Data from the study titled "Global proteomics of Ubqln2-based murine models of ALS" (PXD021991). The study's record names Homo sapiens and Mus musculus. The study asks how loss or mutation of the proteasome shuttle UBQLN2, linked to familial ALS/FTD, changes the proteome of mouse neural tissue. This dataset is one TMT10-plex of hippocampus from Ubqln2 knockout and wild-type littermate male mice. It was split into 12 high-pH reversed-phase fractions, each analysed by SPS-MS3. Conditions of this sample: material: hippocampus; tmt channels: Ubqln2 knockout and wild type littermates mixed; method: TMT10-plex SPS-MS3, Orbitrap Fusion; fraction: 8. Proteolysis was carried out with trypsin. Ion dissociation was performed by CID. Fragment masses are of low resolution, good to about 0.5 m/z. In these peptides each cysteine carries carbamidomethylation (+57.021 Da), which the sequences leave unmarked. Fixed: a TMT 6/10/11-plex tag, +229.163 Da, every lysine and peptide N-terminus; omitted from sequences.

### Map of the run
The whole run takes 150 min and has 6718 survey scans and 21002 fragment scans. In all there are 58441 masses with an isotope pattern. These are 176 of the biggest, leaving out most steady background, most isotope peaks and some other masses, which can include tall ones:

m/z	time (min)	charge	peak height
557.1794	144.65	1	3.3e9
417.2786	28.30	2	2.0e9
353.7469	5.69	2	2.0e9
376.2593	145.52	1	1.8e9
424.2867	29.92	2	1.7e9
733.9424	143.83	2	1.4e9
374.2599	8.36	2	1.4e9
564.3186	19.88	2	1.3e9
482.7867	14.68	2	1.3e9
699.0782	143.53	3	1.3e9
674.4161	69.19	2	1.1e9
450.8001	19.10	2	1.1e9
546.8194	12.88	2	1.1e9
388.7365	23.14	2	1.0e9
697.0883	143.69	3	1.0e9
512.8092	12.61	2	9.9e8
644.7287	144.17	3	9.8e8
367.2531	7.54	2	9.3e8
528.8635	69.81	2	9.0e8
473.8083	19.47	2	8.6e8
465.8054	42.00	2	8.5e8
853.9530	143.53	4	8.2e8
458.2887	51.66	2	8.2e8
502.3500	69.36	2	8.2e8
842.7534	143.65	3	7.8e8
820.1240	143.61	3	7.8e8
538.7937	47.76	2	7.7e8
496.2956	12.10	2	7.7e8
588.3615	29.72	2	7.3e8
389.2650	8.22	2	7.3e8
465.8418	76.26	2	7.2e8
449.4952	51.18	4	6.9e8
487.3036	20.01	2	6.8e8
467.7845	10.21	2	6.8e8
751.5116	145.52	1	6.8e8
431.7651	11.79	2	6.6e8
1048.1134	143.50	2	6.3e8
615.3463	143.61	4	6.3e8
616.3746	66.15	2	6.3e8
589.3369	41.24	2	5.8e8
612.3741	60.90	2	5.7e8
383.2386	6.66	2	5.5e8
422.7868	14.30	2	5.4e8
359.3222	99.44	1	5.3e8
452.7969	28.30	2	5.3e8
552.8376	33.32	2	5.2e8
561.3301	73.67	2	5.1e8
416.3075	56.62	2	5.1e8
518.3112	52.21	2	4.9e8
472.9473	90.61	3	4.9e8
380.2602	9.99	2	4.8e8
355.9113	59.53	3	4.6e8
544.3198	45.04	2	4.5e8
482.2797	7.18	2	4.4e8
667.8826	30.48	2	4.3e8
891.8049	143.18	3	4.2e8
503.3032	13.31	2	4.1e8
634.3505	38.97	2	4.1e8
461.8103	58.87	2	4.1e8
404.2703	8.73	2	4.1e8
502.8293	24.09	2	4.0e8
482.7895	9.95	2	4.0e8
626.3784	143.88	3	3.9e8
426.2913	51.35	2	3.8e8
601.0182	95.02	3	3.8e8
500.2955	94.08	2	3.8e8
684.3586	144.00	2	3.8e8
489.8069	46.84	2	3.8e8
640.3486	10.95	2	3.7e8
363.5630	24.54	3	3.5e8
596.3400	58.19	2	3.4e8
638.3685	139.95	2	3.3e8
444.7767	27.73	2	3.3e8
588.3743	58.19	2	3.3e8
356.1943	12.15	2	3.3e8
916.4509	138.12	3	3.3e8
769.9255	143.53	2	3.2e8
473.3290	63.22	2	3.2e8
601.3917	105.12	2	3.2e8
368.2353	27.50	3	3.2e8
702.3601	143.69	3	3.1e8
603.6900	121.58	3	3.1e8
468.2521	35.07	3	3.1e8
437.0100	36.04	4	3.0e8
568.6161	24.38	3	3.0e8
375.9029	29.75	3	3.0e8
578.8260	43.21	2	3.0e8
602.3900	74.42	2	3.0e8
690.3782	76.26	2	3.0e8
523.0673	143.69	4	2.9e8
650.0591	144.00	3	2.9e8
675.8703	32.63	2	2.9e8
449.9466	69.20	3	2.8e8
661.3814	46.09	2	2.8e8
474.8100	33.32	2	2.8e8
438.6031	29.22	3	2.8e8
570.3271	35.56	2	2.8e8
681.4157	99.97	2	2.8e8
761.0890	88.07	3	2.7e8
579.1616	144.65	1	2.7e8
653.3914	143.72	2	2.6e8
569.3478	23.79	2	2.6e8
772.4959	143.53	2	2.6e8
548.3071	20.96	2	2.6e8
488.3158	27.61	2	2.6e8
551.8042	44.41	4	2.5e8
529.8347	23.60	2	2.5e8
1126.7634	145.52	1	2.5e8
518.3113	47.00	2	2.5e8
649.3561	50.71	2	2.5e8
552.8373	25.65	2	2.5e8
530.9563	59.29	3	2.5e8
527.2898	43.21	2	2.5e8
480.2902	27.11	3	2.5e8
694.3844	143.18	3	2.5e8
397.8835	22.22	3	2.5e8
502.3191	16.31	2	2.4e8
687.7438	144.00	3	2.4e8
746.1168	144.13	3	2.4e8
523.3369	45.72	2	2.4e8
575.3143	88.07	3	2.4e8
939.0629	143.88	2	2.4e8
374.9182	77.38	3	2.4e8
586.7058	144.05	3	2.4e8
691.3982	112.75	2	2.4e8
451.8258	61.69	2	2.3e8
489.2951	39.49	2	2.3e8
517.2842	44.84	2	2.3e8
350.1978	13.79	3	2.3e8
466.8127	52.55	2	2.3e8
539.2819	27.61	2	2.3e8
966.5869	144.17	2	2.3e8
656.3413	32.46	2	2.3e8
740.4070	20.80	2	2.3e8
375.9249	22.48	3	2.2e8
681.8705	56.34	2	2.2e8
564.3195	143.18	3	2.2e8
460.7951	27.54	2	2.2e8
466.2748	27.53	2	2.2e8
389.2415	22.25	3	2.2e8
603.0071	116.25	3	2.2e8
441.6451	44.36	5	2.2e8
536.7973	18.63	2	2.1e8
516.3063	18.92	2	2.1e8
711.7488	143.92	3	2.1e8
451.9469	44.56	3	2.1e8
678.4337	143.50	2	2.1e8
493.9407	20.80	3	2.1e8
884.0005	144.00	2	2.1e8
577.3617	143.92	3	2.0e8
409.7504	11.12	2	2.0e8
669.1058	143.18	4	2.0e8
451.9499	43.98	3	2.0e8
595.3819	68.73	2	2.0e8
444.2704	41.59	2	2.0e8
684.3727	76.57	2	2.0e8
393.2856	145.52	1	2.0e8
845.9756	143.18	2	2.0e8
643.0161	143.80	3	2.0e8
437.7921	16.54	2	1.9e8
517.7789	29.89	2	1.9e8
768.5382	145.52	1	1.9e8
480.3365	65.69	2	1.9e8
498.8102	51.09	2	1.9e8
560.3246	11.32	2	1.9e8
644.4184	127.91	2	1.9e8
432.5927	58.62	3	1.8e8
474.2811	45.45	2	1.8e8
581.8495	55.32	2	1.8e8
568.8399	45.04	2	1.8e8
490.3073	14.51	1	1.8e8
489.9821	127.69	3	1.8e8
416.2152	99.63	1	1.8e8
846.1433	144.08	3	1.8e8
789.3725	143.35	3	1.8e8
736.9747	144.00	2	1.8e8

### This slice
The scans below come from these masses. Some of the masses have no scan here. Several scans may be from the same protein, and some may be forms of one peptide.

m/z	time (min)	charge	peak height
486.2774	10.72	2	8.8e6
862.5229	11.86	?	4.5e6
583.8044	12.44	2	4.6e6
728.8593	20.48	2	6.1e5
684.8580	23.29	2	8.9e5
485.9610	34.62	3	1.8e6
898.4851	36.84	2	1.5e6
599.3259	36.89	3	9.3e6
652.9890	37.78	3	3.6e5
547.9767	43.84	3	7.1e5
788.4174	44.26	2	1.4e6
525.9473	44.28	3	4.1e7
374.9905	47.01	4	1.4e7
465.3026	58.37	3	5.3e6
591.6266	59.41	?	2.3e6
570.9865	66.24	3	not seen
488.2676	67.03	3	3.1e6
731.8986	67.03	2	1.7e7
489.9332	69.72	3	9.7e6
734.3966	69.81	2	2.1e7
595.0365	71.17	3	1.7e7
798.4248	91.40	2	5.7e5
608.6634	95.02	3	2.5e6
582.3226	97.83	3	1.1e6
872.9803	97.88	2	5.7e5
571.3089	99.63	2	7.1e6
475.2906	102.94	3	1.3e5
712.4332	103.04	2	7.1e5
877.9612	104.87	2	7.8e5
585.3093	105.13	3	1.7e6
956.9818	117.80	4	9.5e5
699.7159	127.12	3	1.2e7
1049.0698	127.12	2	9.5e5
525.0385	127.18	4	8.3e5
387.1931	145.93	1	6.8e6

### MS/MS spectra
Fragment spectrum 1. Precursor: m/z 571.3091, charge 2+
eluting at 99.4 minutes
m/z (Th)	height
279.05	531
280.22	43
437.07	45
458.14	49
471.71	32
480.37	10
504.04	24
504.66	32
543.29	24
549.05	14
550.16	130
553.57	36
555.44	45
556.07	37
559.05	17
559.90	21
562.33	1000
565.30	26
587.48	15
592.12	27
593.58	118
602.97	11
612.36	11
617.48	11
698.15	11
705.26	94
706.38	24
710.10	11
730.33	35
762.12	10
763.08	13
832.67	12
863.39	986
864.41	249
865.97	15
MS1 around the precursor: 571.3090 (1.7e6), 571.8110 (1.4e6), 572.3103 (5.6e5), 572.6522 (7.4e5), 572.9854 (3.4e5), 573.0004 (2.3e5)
What it could be:
1. NTFIGTPY (prob. 85%)
Protein: Misshapen-like kinase 1 (Mink1, Q9JM52) (or a close relative)
Peak identities: 279.05 (y2), 437.07 (y4), 550.16 (y5), 562.33 (precursor-H2O²⁺), 592.12 (b3), 705.26 (b4), 706.38 (b4 13C), 863.39 (b6), 864.41 (b6 13C)

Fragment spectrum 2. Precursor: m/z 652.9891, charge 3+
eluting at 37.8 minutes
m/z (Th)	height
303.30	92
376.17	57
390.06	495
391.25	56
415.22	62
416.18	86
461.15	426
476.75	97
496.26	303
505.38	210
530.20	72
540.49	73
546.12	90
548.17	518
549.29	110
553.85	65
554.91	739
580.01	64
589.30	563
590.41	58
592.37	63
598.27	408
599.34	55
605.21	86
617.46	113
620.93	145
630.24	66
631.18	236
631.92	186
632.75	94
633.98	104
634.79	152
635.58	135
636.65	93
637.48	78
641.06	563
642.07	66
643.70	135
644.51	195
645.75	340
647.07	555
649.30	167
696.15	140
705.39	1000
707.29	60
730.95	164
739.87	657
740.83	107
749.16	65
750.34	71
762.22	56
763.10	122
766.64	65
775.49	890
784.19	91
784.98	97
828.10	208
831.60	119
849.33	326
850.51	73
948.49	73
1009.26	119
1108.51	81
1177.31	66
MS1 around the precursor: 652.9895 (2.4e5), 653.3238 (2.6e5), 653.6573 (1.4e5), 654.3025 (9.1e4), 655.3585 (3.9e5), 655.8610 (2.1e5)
What it could be:
1. SQM[Oxidation]SADSGVSLTSASQR (prob. 99%)
Protein: MAP kinase-activating death domain protein (Madd, Q80U28)
Peak identities: 390.06 (y3), 391.25 (y3 13C), 416.18 (y8-H2O²⁺), 461.15 (y4), 476.75 (b7²⁺), 496.26 (b8-H2O²⁺), 505.38 (b8²⁺), 530.20 (y5-H2O), 548.17 (y5), 549.29 (y5 13C), 554.91 (b9²⁺), 589.30 (b10-H2O²⁺), 598.27 (b10²⁺), 645.75 (b11-H2O²⁺), 647.07 (precursor-H2O³⁺), 649.30 (y6), 705.39 (b12²⁺), 739.87 (b13-H2O²⁺), 750.34 (b5), 762.22 (y7), 775.49 (b14-H2O²⁺), 784.19 (b14²⁺), 828.10 (b15²⁺), 849.33 (y8), 850.51 (y8 13C), 948.49 (y9), 1009.26 (b8), 1108.51 (b9)

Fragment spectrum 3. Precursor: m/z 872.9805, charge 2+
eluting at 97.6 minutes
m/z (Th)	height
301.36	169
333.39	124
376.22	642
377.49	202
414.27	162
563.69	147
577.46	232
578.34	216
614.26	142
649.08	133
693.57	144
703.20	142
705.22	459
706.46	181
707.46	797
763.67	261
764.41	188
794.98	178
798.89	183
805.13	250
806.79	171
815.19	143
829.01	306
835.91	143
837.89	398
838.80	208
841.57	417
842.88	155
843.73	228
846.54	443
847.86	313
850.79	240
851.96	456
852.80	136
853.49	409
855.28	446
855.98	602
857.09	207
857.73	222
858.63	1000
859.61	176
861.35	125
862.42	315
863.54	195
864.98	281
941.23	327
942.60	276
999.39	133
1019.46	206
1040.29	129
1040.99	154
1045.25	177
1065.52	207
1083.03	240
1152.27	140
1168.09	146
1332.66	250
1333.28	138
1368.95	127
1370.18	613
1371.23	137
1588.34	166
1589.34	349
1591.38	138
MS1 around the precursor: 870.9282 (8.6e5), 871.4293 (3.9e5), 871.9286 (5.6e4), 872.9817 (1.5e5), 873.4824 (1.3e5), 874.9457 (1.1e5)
What it could be:
1. ALYQVAYESDK (prob. 98%)
Protein: Prenylcysteine oxidase 1-like (Pcyox1l, Q8C7K6)
Peak identities: 301.36 (b1), 376.22 (y1), 414.27 (b2), 577.46 (b3), 705.22 (b4), 707.46 (y4), 941.23 (y6), 1040.29 (y7)

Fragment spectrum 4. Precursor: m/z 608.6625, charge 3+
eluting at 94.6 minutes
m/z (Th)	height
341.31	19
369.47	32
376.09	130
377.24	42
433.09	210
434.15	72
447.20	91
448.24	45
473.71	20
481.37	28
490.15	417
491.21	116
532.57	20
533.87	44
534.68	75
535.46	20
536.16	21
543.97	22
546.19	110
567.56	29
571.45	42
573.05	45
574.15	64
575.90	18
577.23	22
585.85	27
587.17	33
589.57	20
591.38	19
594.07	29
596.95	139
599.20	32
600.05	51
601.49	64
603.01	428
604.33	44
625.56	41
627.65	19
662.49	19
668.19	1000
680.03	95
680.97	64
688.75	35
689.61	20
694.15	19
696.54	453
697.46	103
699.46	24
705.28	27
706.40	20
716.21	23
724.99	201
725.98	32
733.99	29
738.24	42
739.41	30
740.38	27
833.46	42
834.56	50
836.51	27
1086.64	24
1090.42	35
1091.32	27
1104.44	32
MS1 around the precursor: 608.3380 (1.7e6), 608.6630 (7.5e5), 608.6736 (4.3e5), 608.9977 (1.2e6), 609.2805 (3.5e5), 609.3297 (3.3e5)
What it could be:
1. SSVAMQEQMLGGK (prob. 99%)
Protein: Neurobeachin (Nbea, Q9EPN1)
Peak identities: 376.09 (y1), 377.24 (y1 13C), 433.09 (y2), 434.15 (y2 13C), 490.15 (y3), 491.21 (y3 13C), 546.19 (a4 or b8²⁺), 574.15 (b4), 668.19 (b10²⁺), 696.54 (b11²⁺), 705.28 (b5), 724.99 (b12²⁺), 1090.42 (b8), 1091.32 (b8 13C)

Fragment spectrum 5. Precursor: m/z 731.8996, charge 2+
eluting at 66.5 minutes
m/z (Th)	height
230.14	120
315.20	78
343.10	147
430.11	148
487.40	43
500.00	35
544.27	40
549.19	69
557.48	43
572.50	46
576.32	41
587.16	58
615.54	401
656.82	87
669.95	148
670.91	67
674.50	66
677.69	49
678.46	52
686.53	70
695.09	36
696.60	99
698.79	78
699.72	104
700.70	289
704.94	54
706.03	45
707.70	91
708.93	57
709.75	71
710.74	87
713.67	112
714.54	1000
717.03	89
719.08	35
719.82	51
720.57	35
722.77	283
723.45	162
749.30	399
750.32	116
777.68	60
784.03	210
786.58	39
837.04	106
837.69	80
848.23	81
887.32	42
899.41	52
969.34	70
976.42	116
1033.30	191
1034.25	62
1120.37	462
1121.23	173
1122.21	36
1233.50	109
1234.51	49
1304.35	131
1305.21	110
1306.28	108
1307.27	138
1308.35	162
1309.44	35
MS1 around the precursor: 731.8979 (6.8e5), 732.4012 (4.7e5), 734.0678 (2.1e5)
What it could be:
1. LSGGAVPSASMTR (prob. 99%)
Protein: Protein NDRG4 (Ndrg4, Q8BTG7)
Peak identities: 315.20 (a1), 343.10 (b1), 430.11 (b2), 487.40 (b3), 544.27 (b4), 587.16 (a5), 615.54 (b5), 714.54 (b6), 722.77 (precursor-H2O²⁺), 749.30 (y7), 750.32 (y7 13C), 848.23 (y8), 969.34 (b9), 976.42 (y10), 1033.30 (y11), 1034.25 (y11 13C), 1120.37 (y12), 1121.23 (y12 13C)

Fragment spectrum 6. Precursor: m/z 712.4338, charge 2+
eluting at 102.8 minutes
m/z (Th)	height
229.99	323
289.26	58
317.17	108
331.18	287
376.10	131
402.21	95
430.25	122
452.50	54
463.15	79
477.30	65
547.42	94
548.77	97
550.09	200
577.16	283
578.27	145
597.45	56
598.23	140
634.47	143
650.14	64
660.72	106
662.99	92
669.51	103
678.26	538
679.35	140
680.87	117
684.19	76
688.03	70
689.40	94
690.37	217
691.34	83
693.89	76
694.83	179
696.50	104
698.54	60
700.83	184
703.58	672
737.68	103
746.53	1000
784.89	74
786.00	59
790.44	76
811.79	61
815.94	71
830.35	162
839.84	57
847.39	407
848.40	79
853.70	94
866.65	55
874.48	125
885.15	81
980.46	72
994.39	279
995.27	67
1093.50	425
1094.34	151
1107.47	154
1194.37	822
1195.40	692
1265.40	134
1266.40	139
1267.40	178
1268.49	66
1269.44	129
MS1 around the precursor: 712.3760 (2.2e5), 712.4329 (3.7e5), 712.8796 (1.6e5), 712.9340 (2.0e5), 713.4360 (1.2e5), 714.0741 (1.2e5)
What it could be:
1. SIFTPVSSK (prob. 99%)
Protein: Adhesion G protein-coupled receptor B3 (Adgrb3, Q80ZF8)
Peak identities: 317.17 (b1), 376.10 (y1), 402.21 (a2), 430.25 (b2), 463.15 (y2), 550.09 (y3), 577.16 (b3), 578.27 (b3 13C), 650.14 (a4), 678.26 (b4), 679.35 (b4 13C), 703.58 (precursor-H2O²⁺), 746.53 (y5), 830.35 (y6-NH3), 847.39 (y6), 848.40 (y6 13C), 874.48 (b6), 994.39 (y7), 995.27 (y7 13C), 1107.47 (y8)

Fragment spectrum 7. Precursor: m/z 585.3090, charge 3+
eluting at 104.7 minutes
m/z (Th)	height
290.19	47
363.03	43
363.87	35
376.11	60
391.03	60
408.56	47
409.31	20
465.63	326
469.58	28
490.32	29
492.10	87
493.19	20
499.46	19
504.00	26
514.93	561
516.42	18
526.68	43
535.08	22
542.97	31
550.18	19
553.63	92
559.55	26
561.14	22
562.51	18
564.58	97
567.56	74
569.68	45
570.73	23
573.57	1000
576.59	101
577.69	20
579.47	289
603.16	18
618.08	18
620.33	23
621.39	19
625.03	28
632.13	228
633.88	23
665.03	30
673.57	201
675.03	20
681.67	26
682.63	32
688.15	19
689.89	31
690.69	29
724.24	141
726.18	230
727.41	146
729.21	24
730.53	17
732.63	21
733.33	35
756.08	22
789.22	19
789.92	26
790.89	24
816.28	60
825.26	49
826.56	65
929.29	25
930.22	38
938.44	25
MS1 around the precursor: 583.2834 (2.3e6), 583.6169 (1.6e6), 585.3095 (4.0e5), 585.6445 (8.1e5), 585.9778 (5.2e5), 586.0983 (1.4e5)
What it could be:
1. GAQACVLVFSTTDR (prob. 99%)
Protein: Ras-related protein Rab-23 (Rab23, P35288)
Peak identities: 391.03 (y3), 465.63 (b7²⁺), 469.58 (y8²⁺), 492.10 (y4), 493.19 (y4 13C), 514.93 (b8²⁺), 561.14 (y5-H2O), 632.13 (b10²⁺), 724.24 (b12-H2O²⁺ or b12-NH3²⁺), 726.18 (y6), 816.28 (b6), 825.26 (y7), 929.29 (b7), 938.44 (y8)

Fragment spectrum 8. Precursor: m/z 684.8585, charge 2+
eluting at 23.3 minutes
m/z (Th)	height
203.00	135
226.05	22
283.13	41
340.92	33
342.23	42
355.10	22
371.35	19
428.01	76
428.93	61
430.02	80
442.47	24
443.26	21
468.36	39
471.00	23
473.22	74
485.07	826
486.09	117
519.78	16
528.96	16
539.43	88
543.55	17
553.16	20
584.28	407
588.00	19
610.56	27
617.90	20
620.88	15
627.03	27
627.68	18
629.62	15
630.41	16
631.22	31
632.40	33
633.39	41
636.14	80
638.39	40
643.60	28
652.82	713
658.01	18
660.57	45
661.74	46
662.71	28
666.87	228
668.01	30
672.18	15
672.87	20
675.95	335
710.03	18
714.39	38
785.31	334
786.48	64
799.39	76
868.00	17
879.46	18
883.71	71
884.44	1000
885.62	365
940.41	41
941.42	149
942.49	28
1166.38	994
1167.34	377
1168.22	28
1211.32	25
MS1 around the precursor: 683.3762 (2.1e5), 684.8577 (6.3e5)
What it could be:
1. AGAGGGGGAVGPQPS (prob. 99%)
Protein: Centromere protein V (Cenpv, Q9CXS4)
Peak identities: 203.00 (y2), 428.01 (y4), 485.07 (y5), 584.28 (y6), 675.95 (precursor-H2O²⁺), 714.39 (b8), 785.31 (b9), 786.48 (b9 13C), 884.44 (b10), 885.62 (b10 13C), 940.41 (y12), 941.42 (b11), 942.49 (b11 13C), 1166.38 (b13), 1167.34 (b13 13C)

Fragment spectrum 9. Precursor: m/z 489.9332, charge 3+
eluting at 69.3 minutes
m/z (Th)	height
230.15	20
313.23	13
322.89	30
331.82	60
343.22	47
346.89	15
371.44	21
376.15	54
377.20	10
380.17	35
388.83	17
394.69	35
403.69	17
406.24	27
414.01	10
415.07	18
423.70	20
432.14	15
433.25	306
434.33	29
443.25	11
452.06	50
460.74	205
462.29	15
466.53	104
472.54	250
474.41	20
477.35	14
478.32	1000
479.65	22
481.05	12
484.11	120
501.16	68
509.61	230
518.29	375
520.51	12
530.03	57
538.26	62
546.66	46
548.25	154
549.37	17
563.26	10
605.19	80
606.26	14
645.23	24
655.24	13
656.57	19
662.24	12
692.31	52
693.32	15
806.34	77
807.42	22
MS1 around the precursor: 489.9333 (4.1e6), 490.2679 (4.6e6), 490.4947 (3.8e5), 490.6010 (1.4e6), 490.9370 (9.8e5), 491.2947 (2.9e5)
What it could be:
1. LFDSNNDGK (prob. 99%)
Protein: Calbindin (Calb1, P12658)
Peak identities: 331.82 (y4²⁺), 343.22 (b1), 376.15 (y1), 377.20 (y1 13C), 394.69 (b5-H2O²⁺), 433.25 (y2), 434.33 (y2 13C), 460.74 (b6²⁺), 484.11 (precursor-H2O³⁺), 509.61 (b7-H2O²⁺ or b7-NH3²⁺), 518.29 (b7²⁺), 546.66 (b8²⁺), 548.25 (y3), 549.37 (y3 13C), 605.19 (b3), 606.26 (b3 13C), 645.23 (y4-NH3), 692.31 (b4), 693.32 (b4 13C), 806.34 (b5), 807.42 (b5 13C)

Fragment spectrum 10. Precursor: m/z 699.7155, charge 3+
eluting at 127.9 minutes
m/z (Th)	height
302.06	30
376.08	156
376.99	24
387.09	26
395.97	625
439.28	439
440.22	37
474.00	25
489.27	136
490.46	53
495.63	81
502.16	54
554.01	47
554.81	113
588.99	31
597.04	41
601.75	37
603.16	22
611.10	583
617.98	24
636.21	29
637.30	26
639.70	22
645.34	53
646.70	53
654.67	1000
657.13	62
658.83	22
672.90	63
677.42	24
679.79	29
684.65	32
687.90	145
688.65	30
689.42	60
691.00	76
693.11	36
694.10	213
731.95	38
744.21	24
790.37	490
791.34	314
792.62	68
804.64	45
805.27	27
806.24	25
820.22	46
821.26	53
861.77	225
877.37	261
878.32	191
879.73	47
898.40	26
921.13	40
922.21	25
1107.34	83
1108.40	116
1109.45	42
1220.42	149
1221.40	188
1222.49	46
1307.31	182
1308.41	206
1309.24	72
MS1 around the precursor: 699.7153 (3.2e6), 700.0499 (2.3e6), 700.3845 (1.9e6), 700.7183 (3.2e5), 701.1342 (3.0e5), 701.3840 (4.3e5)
What it could be:
1. MLEIYNNLACVGNK (prob. 85%)
Protein: Zinc finger protein 788 (Zfp788, E9Q980)
Peak identities: 376.08 (y1), 376.99 (y1 13C), 439.28 (y6²⁺), 474.00 (b2), 495.63 (y7²⁺), 603.16 (b3), 611.10 (b8²⁺), 861.77 (b13²⁺), 877.37 (y6), 1107.34 (b7), 1220.42 (b8)

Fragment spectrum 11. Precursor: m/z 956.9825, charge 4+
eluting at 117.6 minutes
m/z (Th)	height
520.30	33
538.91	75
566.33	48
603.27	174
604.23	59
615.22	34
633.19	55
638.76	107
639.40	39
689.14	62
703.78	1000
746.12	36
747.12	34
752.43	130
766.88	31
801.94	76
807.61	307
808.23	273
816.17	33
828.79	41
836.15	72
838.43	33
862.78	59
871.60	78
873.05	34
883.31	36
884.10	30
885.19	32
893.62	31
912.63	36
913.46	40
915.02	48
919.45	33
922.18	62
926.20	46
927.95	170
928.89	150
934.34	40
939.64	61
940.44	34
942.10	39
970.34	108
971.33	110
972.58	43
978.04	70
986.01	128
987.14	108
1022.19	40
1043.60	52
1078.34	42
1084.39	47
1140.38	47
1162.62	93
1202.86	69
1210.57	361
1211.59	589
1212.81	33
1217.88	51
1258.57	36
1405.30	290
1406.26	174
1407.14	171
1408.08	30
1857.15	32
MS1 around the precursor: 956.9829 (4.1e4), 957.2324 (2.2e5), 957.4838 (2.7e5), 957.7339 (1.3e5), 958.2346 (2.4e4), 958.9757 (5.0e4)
What it could be:
1. KCEAEEAEPPAATQPQTSETQISHLLESER (prob. 99%)
Protein: Apoptotic chromatin condensation inducer in the nucleus (Acin1, Q9JIX8)
Peak identities: 520.30 (y4), 538.91 (b5²⁺), 603.27 (b6²⁺), 615.22 (y5-H2O), 633.19 (y5), 638.76 (b7²⁺), 703.78 (b8²⁺), 746.12 (y6), 807.61 (y22³⁺), 883.31 (y7), 927.95 (y16²⁺), 970.34 (y8), 986.01 (b14²⁺), 1210.57 (y22²⁺), 1211.59 (y10), 1258.57 (b7-H2O), 1405.30 (b8), 1406.26 (b8 13C)

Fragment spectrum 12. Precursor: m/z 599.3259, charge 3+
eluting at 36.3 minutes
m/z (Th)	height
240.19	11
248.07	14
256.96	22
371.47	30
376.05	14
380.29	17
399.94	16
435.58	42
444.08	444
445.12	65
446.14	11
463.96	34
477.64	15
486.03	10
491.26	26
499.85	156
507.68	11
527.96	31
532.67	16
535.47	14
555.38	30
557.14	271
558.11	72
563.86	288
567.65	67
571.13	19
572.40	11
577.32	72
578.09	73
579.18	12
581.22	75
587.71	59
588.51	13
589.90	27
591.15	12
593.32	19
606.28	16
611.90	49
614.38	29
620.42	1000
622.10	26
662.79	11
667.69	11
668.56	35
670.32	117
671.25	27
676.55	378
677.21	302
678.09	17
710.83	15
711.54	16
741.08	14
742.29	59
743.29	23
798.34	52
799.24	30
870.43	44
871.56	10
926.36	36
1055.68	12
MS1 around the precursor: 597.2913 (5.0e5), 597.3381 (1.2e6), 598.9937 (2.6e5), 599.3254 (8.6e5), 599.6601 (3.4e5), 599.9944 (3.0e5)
What it could be:
1. QQQQQQQILPGDR (prob. 99%)
Protein: Misshapen-like kinase 1 (Mink1, Q9JM52)
Peak identities: 444.08 (y4), 445.12 (y4 13C), 463.96 (y8²⁺), 499.85 (b6²⁺), 527.96 (y9²⁺), 557.14 (y5), 558.11 (y5 13C), 563.86 (b7²⁺), 614.38 (b3), 620.42 (b8²⁺), 670.32 (y6), 671.25 (y6 13C), 676.55 (b9²⁺), 742.29 (b4), 743.29 (b4 13C), 798.34 (y7), 799.24 (y7 13C), 870.43 (b5), 871.56 (b5 13C), 926.36 (y8)

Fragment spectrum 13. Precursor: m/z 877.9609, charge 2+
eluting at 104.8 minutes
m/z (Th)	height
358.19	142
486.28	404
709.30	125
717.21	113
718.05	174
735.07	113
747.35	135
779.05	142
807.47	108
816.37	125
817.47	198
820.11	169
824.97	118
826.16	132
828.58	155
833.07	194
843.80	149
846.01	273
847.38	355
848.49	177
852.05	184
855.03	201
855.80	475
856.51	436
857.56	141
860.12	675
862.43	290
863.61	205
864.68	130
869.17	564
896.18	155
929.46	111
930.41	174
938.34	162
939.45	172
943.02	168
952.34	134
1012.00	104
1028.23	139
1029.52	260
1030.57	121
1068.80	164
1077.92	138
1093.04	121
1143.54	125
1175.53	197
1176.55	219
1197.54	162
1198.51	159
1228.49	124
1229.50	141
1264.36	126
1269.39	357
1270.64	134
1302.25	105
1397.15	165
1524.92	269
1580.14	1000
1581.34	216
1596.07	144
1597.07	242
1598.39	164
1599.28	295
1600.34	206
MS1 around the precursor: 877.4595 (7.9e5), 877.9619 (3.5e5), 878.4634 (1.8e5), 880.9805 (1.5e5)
What it could be:
1. GAQACVLVFSTTDR at M+1 (prob. 99%)
Protein: Ras-related protein Rab-23 (Rab23, P35288)
Peak identities: 358.19 (b2), 486.28 (b3), 709.30 (y6-NH3), 717.21 (b5), 807.47 (y7-H2O), 816.37 (b6), 929.46 (b7), 938.34 (y8), 1175.53 (b9), 1197.54 (y10)

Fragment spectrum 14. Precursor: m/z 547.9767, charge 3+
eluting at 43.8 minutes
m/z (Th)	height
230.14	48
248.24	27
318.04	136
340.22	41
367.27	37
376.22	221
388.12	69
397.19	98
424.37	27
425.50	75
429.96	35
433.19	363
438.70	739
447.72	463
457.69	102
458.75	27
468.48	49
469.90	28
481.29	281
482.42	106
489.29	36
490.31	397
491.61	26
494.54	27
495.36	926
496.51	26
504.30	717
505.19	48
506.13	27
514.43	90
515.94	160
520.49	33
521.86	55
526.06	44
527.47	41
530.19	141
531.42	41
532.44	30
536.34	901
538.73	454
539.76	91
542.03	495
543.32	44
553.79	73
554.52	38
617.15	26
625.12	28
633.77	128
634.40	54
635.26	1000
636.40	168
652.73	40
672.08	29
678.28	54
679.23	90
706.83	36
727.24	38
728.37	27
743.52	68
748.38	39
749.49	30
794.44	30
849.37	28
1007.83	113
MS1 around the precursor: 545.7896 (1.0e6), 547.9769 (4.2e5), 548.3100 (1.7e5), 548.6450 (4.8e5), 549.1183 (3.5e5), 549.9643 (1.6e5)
What it could be:
1. HNPTNTIVCK (prob. 99%)
Protein: Oxysterol-binding protein-related protein 10 (Osbpl10, S4R1M9)
Peak identities: 318.04 (y3²⁺), 367.27 (b1), 376.22 (y1), 397.19 (b5²⁺), 438.70 (b6-H2O²⁺), 447.72 (b6²⁺), 481.29 (b2), 495.36 (b7-H2O²⁺), 504.30 (b7²⁺), 536.34 (y2), 542.03 (precursor-H2O³⁺), 553.79 (b8²⁺), 633.77 (b9²⁺), 635.26 (y3), 636.40 (y3 13C), 679.23 (b4), 748.38 (y4), 849.37 (y5)

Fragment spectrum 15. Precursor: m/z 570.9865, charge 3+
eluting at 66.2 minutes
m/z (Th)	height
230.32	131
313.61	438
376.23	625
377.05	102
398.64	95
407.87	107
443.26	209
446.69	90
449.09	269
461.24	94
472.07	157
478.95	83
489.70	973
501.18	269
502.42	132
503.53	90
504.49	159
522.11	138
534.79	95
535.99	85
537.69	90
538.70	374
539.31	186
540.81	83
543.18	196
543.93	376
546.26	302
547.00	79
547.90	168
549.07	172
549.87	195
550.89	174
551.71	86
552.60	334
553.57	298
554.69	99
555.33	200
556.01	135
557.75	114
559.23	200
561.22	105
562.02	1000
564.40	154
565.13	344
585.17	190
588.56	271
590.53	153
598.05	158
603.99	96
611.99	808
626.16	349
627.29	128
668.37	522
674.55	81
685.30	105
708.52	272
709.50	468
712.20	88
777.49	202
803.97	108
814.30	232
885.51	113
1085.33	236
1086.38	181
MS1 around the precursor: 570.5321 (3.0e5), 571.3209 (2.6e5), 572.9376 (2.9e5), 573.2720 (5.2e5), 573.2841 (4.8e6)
What it could be:
1. DGVPSEAAEHLK (prob. 99%)
Protein: Lysosomal-trafficking regulator (Lyst, P97412)
Peak identities: 313.61 (y3²⁺), 376.23 (y1), 377.05 (y1 13C), 407.87 (b6²⁺), 443.26 (b7²⁺), 449.09 (y6²⁺), 478.95 (b8²⁺), 501.18 (b3), 543.18 (b9²⁺), 557.75 (y8²⁺), 565.13 (precursor-H2O³⁺), 598.05 (b4), 611.99 (b10²⁺), 626.16 (y3), 627.29 (y3 13C), 668.37 (b11²⁺), 685.30 (b5), 814.30 (b6), 885.51 (b7), 1085.33 (b9), 1086.38 (b9 13C)

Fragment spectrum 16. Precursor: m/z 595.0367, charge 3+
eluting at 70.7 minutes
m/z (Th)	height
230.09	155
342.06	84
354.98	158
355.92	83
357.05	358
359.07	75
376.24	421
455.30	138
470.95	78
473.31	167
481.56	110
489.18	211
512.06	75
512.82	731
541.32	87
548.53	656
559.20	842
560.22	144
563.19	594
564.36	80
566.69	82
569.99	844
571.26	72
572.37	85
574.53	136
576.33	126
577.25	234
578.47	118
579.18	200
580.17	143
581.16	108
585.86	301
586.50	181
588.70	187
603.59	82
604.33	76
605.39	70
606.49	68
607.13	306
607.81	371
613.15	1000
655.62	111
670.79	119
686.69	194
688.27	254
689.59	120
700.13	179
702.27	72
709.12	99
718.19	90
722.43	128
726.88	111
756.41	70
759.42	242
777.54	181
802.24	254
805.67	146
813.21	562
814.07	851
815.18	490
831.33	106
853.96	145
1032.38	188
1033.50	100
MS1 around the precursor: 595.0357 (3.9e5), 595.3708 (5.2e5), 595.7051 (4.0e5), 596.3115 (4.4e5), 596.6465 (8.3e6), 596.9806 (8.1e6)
What it could be:
1. TLDEAPKPPK (prob. 99%)
Protein: Misshapen-like kinase 1 (Mink1, Q9JM52)
Peak identities: 359.07 (y1-NH3), 376.24 (y1), 473.31 (y2), 512.82 (y5²⁺), 541.32 (b3-H2O), 548.53 (y6²⁺), 559.20 (b3), 560.22 (b3 13C), 607.81 (b7²⁺), 613.15 (y7²⁺), 670.79 (y8²⁺), 688.27 (b4), 726.88 (y9²⁺), 759.42 (b5)

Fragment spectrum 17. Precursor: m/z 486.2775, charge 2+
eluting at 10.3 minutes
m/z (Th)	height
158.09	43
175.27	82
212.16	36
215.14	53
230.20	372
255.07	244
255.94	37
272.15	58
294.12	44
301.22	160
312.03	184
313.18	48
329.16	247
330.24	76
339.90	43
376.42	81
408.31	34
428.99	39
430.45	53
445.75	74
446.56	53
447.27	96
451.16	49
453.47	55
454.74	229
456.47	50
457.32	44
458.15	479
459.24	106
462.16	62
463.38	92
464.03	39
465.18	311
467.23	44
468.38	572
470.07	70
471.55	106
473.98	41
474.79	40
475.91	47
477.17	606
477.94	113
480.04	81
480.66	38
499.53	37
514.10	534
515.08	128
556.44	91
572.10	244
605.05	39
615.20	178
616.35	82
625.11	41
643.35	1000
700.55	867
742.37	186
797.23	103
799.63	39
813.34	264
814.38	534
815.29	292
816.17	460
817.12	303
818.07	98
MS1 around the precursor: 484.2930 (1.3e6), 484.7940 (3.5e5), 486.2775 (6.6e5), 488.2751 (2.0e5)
What it could be:
1. VEGGAGPR (prob. 99%)
Protein: MAP kinase-activating death domain protein (Madd, Q80U28)
Peak identities: 158.09 (y1-NH3), 175.27 (y1), 255.07 (y2-NH3), 272.15 (y2), 301.22 (a1), 312.03 (y3-NH3), 329.16 (y3 or b1), 458.15 (b2), 459.24 (b2 13C), 477.17 (precursor-H2O²⁺), 514.10 (y6), 572.10 (b4), 643.35 (y7 or b5), 700.55 (b6), 797.23 (b7)

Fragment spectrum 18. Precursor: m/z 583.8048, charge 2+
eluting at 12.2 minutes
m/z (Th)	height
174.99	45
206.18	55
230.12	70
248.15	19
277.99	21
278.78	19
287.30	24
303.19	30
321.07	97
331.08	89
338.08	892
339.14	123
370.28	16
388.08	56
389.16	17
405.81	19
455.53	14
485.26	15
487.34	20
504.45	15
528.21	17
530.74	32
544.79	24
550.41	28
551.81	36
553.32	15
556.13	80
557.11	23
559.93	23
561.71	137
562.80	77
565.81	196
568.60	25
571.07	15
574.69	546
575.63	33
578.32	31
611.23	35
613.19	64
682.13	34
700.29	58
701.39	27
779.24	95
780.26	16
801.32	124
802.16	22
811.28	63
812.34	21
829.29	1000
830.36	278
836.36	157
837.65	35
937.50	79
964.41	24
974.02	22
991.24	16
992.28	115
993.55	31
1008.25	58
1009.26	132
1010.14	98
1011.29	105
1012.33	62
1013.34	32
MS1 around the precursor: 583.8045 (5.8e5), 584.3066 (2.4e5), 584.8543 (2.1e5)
What it could be:
1. TGPAGSEYR (prob. 99%)
Protein: Pleiotropic regulator 1 (Plrg1, Q922V4)
Peak identities: 174.99 (y1), 303.19 (a1), 321.07 (y2-NH3), 331.08 (b1), 338.08 (y2), 388.08 (b2), 389.16 (b2 13C), 556.13 (b4), 557.11 (b4 13C), 574.69 (precursor-H2O²⁺), 611.23 (y5), 613.19 (b5), 700.29 (b6), 701.39 (b6 13C), 779.24 (y7), 780.26 (y7 13C), 801.32 (a7), 811.28 (b7-H2O), 812.34 (b7-H2O 13C), 829.29 (b7), 830.36 (b7 13C), 836.36 (y8), 964.41 (a8), 992.28 (b8)

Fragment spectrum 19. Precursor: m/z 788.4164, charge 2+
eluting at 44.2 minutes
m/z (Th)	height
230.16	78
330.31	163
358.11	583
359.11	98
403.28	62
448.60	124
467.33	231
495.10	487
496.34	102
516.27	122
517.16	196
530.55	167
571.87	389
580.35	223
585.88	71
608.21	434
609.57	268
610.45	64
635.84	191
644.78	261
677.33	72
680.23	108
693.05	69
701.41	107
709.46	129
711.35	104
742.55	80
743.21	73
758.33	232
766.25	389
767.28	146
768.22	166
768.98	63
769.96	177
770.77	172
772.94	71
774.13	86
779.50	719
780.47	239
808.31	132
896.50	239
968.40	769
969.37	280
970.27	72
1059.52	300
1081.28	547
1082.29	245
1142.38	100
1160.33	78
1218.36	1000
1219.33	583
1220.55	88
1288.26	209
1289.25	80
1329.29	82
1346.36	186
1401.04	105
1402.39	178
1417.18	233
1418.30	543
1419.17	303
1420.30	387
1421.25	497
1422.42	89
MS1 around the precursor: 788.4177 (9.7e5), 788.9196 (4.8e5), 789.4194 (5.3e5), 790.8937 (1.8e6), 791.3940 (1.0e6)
What it could be:
1. QHLCQYTQLR (prob. 99%)
Protein: Growth arrest-specific protein 7 (Gas7, Q60780)
Peak identities: 330.31 (a1), 358.11 (b1), 359.11 (b1 13C), 448.60 (b5²⁺), 467.33 (a2), 495.10 (b2), 517.16 (y4), 580.35 (a3), 608.21 (b3), 644.78 (b8²⁺), 680.23 (y5), 701.41 (b9²⁺), 768.22 (b4), 779.50 (precursor-H2O²⁺), 808.31 (y6), 896.50 (b5), 968.40 (y7), 969.37 (y7 13C), 1059.52 (b6), 1081.28 (y8), 1082.29 (y8 13C), 1142.38 (b7-H2O), 1160.33 (b7), 1218.36 (y9), 1219.33 (y9 13C), 1288.26 (b8), 1289.25 (b8 13C)

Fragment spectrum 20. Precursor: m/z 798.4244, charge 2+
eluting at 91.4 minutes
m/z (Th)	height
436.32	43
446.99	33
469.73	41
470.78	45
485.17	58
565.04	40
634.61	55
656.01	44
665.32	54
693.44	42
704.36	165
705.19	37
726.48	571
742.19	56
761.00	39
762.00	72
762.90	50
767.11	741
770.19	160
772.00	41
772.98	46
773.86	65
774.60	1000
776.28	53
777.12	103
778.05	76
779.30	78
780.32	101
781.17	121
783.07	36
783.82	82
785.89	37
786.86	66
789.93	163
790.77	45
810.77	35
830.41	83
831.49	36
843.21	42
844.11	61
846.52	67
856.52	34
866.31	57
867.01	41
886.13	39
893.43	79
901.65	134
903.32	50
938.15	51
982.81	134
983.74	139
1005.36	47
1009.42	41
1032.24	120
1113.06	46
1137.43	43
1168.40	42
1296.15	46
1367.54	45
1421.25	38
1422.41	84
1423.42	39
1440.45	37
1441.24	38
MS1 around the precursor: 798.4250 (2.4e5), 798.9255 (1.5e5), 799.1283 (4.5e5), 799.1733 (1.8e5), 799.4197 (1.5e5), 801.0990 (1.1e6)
What it could be:
1. AQYTLMAQAVDR (prob. 55%)
Protein: Cadherin-11 (Cdh11, P55288), if the peptide is right
Peak identities: 665.32 (a4), 693.44 (b4)

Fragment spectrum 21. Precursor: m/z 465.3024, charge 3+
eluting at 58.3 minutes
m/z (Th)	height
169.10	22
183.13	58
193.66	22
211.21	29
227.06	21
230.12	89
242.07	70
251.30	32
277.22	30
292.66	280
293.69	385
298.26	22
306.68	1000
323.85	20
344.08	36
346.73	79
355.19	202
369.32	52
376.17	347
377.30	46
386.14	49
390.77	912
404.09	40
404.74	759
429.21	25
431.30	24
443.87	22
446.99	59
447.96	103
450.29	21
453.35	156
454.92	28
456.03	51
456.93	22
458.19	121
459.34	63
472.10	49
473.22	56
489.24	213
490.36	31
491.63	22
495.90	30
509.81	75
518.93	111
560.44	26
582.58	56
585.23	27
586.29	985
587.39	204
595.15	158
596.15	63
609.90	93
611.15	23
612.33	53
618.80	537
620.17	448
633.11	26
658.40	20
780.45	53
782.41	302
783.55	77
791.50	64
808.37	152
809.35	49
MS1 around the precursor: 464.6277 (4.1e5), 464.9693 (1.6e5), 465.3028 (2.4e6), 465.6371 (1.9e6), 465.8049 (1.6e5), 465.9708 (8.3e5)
What it could be:
1. RPEPVPLK (prob. 99%)
Protein: Serine/threonine-protein kinase LMTK3 (Lmtk3, Q5XJV6)
Peak identities: 293.69 (y3²⁺), 306.68 (b3²⁺), 355.19 (b4²⁺), 376.17 (y1), 377.30 (y1 13C), 386.14 (b1), 404.74 (b5²⁺), 453.35 (b6²⁺), 489.24 (y2), 490.36 (y2 13C), 509.81 (b7²⁺), 586.29 (y3), 587.39 (y3 13C), 595.15 (b3-NH3), 596.15 (b3-NH3 13C), 612.33 (b3), 782.41 (y5), 783.55 (y5 13C), 808.37 (b5), 809.35 (b5 13C)

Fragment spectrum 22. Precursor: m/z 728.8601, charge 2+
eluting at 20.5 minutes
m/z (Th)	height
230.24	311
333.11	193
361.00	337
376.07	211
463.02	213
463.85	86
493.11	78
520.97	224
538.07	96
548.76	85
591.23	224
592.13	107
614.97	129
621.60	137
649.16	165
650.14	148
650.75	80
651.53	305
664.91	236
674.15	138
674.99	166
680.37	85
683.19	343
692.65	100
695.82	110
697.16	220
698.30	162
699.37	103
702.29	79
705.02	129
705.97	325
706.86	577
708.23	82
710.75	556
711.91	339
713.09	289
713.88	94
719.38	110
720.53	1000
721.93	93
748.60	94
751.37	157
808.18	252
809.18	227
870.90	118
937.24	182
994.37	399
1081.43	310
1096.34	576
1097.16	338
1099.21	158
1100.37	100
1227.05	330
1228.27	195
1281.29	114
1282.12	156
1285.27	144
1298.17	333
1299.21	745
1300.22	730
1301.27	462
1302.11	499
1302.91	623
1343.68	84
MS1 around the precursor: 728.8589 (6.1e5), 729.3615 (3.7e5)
What it could be:
1. MCQGCQSK (prob. 99%)
Protein: Zinc finger protein 740 (Znf740, Q6NZQ6)
Peak identities: 333.11 (a1), 361.00 (b1), 376.07 (y1), 463.02 (y2), 463.85 (y2 13C), 493.11 (a2), 520.97 (b2), 548.76 (y7²⁺), 591.23 (y3), 592.13 (y3 13C), 649.16 (b3), 705.97 (b4), 720.53 (precursor-NH3²⁺), 751.37 (y4), 808.18 (y5), 994.37 (b6), 1081.43 (b7), 1096.34 (y7), 1097.16 (y7 13C)

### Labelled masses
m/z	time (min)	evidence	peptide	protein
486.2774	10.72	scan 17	VEGGAGPR	Madd
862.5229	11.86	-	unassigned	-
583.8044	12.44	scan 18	TGPAGSEYR	Plrg1
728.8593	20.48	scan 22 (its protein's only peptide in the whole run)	MCQGCQSK	Znf740 (rests on one peptide)
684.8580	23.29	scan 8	AGAGGGGGAVGPQPS	Cenpv
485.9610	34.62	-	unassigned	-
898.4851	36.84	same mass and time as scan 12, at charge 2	QQQQQQQILPGDR	Mink1
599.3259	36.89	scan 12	QQQQQQQILPGDR	Mink1
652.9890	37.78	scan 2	SQM[Oxidation]SADSGVSLTSASQR	Madd
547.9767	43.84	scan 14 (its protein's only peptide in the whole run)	HNPTNTIVCK	Osbpl10 (rests on one peptide)
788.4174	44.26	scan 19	QHLCQYTQLR	Gas7
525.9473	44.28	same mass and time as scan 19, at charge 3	QHLCQYTQLR	Gas7
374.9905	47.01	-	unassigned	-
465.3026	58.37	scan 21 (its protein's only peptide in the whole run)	RPEPVPLK	Lmtk3 (rests on one peptide)
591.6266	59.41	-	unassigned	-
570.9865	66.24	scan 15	DGVPSEAAEHLK	Lyst
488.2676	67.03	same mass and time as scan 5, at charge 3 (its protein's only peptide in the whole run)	LSGGAVPSASMTR	Ndrg4 (rests on one peptide)
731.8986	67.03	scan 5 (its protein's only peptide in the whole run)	LSGGAVPSASMTR	Ndrg4 (rests on one peptide)
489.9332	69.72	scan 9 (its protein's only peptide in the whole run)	LFDSNNDGK	Calb1 (rests on one peptide)
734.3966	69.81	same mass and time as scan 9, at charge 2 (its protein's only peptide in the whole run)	LFDSNNDGK	Calb1 (rests on one peptide)
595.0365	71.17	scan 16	TLDEAPKPPK	Mink1
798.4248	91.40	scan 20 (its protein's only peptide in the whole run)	AQYTLMAQAVDR (uncertain)	Cdh11, if the peptide is right (rests on one peptide)
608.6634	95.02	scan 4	SSVAMQEQMLGGK	Nbea
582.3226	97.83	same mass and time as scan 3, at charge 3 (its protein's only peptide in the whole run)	ALYQVAYESDK	Pcyox1l (rests on one peptide)
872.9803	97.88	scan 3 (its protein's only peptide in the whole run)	ALYQVAYESDK	Pcyox1l (rests on one peptide)
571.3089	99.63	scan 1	NTFIGTPY	Mink1 (or a close relative)
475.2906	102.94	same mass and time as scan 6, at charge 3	SIFTPVSSK	Adgrb3
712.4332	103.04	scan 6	SIFTPVSSK	Adgrb3
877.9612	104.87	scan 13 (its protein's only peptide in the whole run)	GAQACVLVFSTTDR at M+1	Rab23 (rests on one peptide)
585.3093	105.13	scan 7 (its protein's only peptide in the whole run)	GAQACVLVFSTTDR	Rab23 (rests on one peptide)
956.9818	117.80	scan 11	KCEAEEAEPPAATQPQTSETQISHLLESER	Acin1
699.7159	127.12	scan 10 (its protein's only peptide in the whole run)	MLEIYNNLACVGNK	Zfp788 (rests on one peptide)
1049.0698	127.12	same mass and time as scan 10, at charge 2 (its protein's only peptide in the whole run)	MLEIYNNLACVGNK	Zfp788 (rests on one peptide)
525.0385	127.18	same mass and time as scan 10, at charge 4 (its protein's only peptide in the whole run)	MLEIYNNLACVGNK	Zfp788 (rests on one peptide)
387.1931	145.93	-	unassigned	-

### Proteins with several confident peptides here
- Scans 1, 12 and 16: 3 peptides of Misshapen-like kinase 1 (Mink1, Q9JM52). These scans cover residues 186-193, 491-503 and 785-794 of its 1308 residues. 1 of the peptides could also come from a close relative.
- Scans 2 and 17: 2 peptides of MAP kinase-activating death domain protein (Madd, Q80U28). These scans cover residues 109-116 and 1156-1172 of its 1577 residues.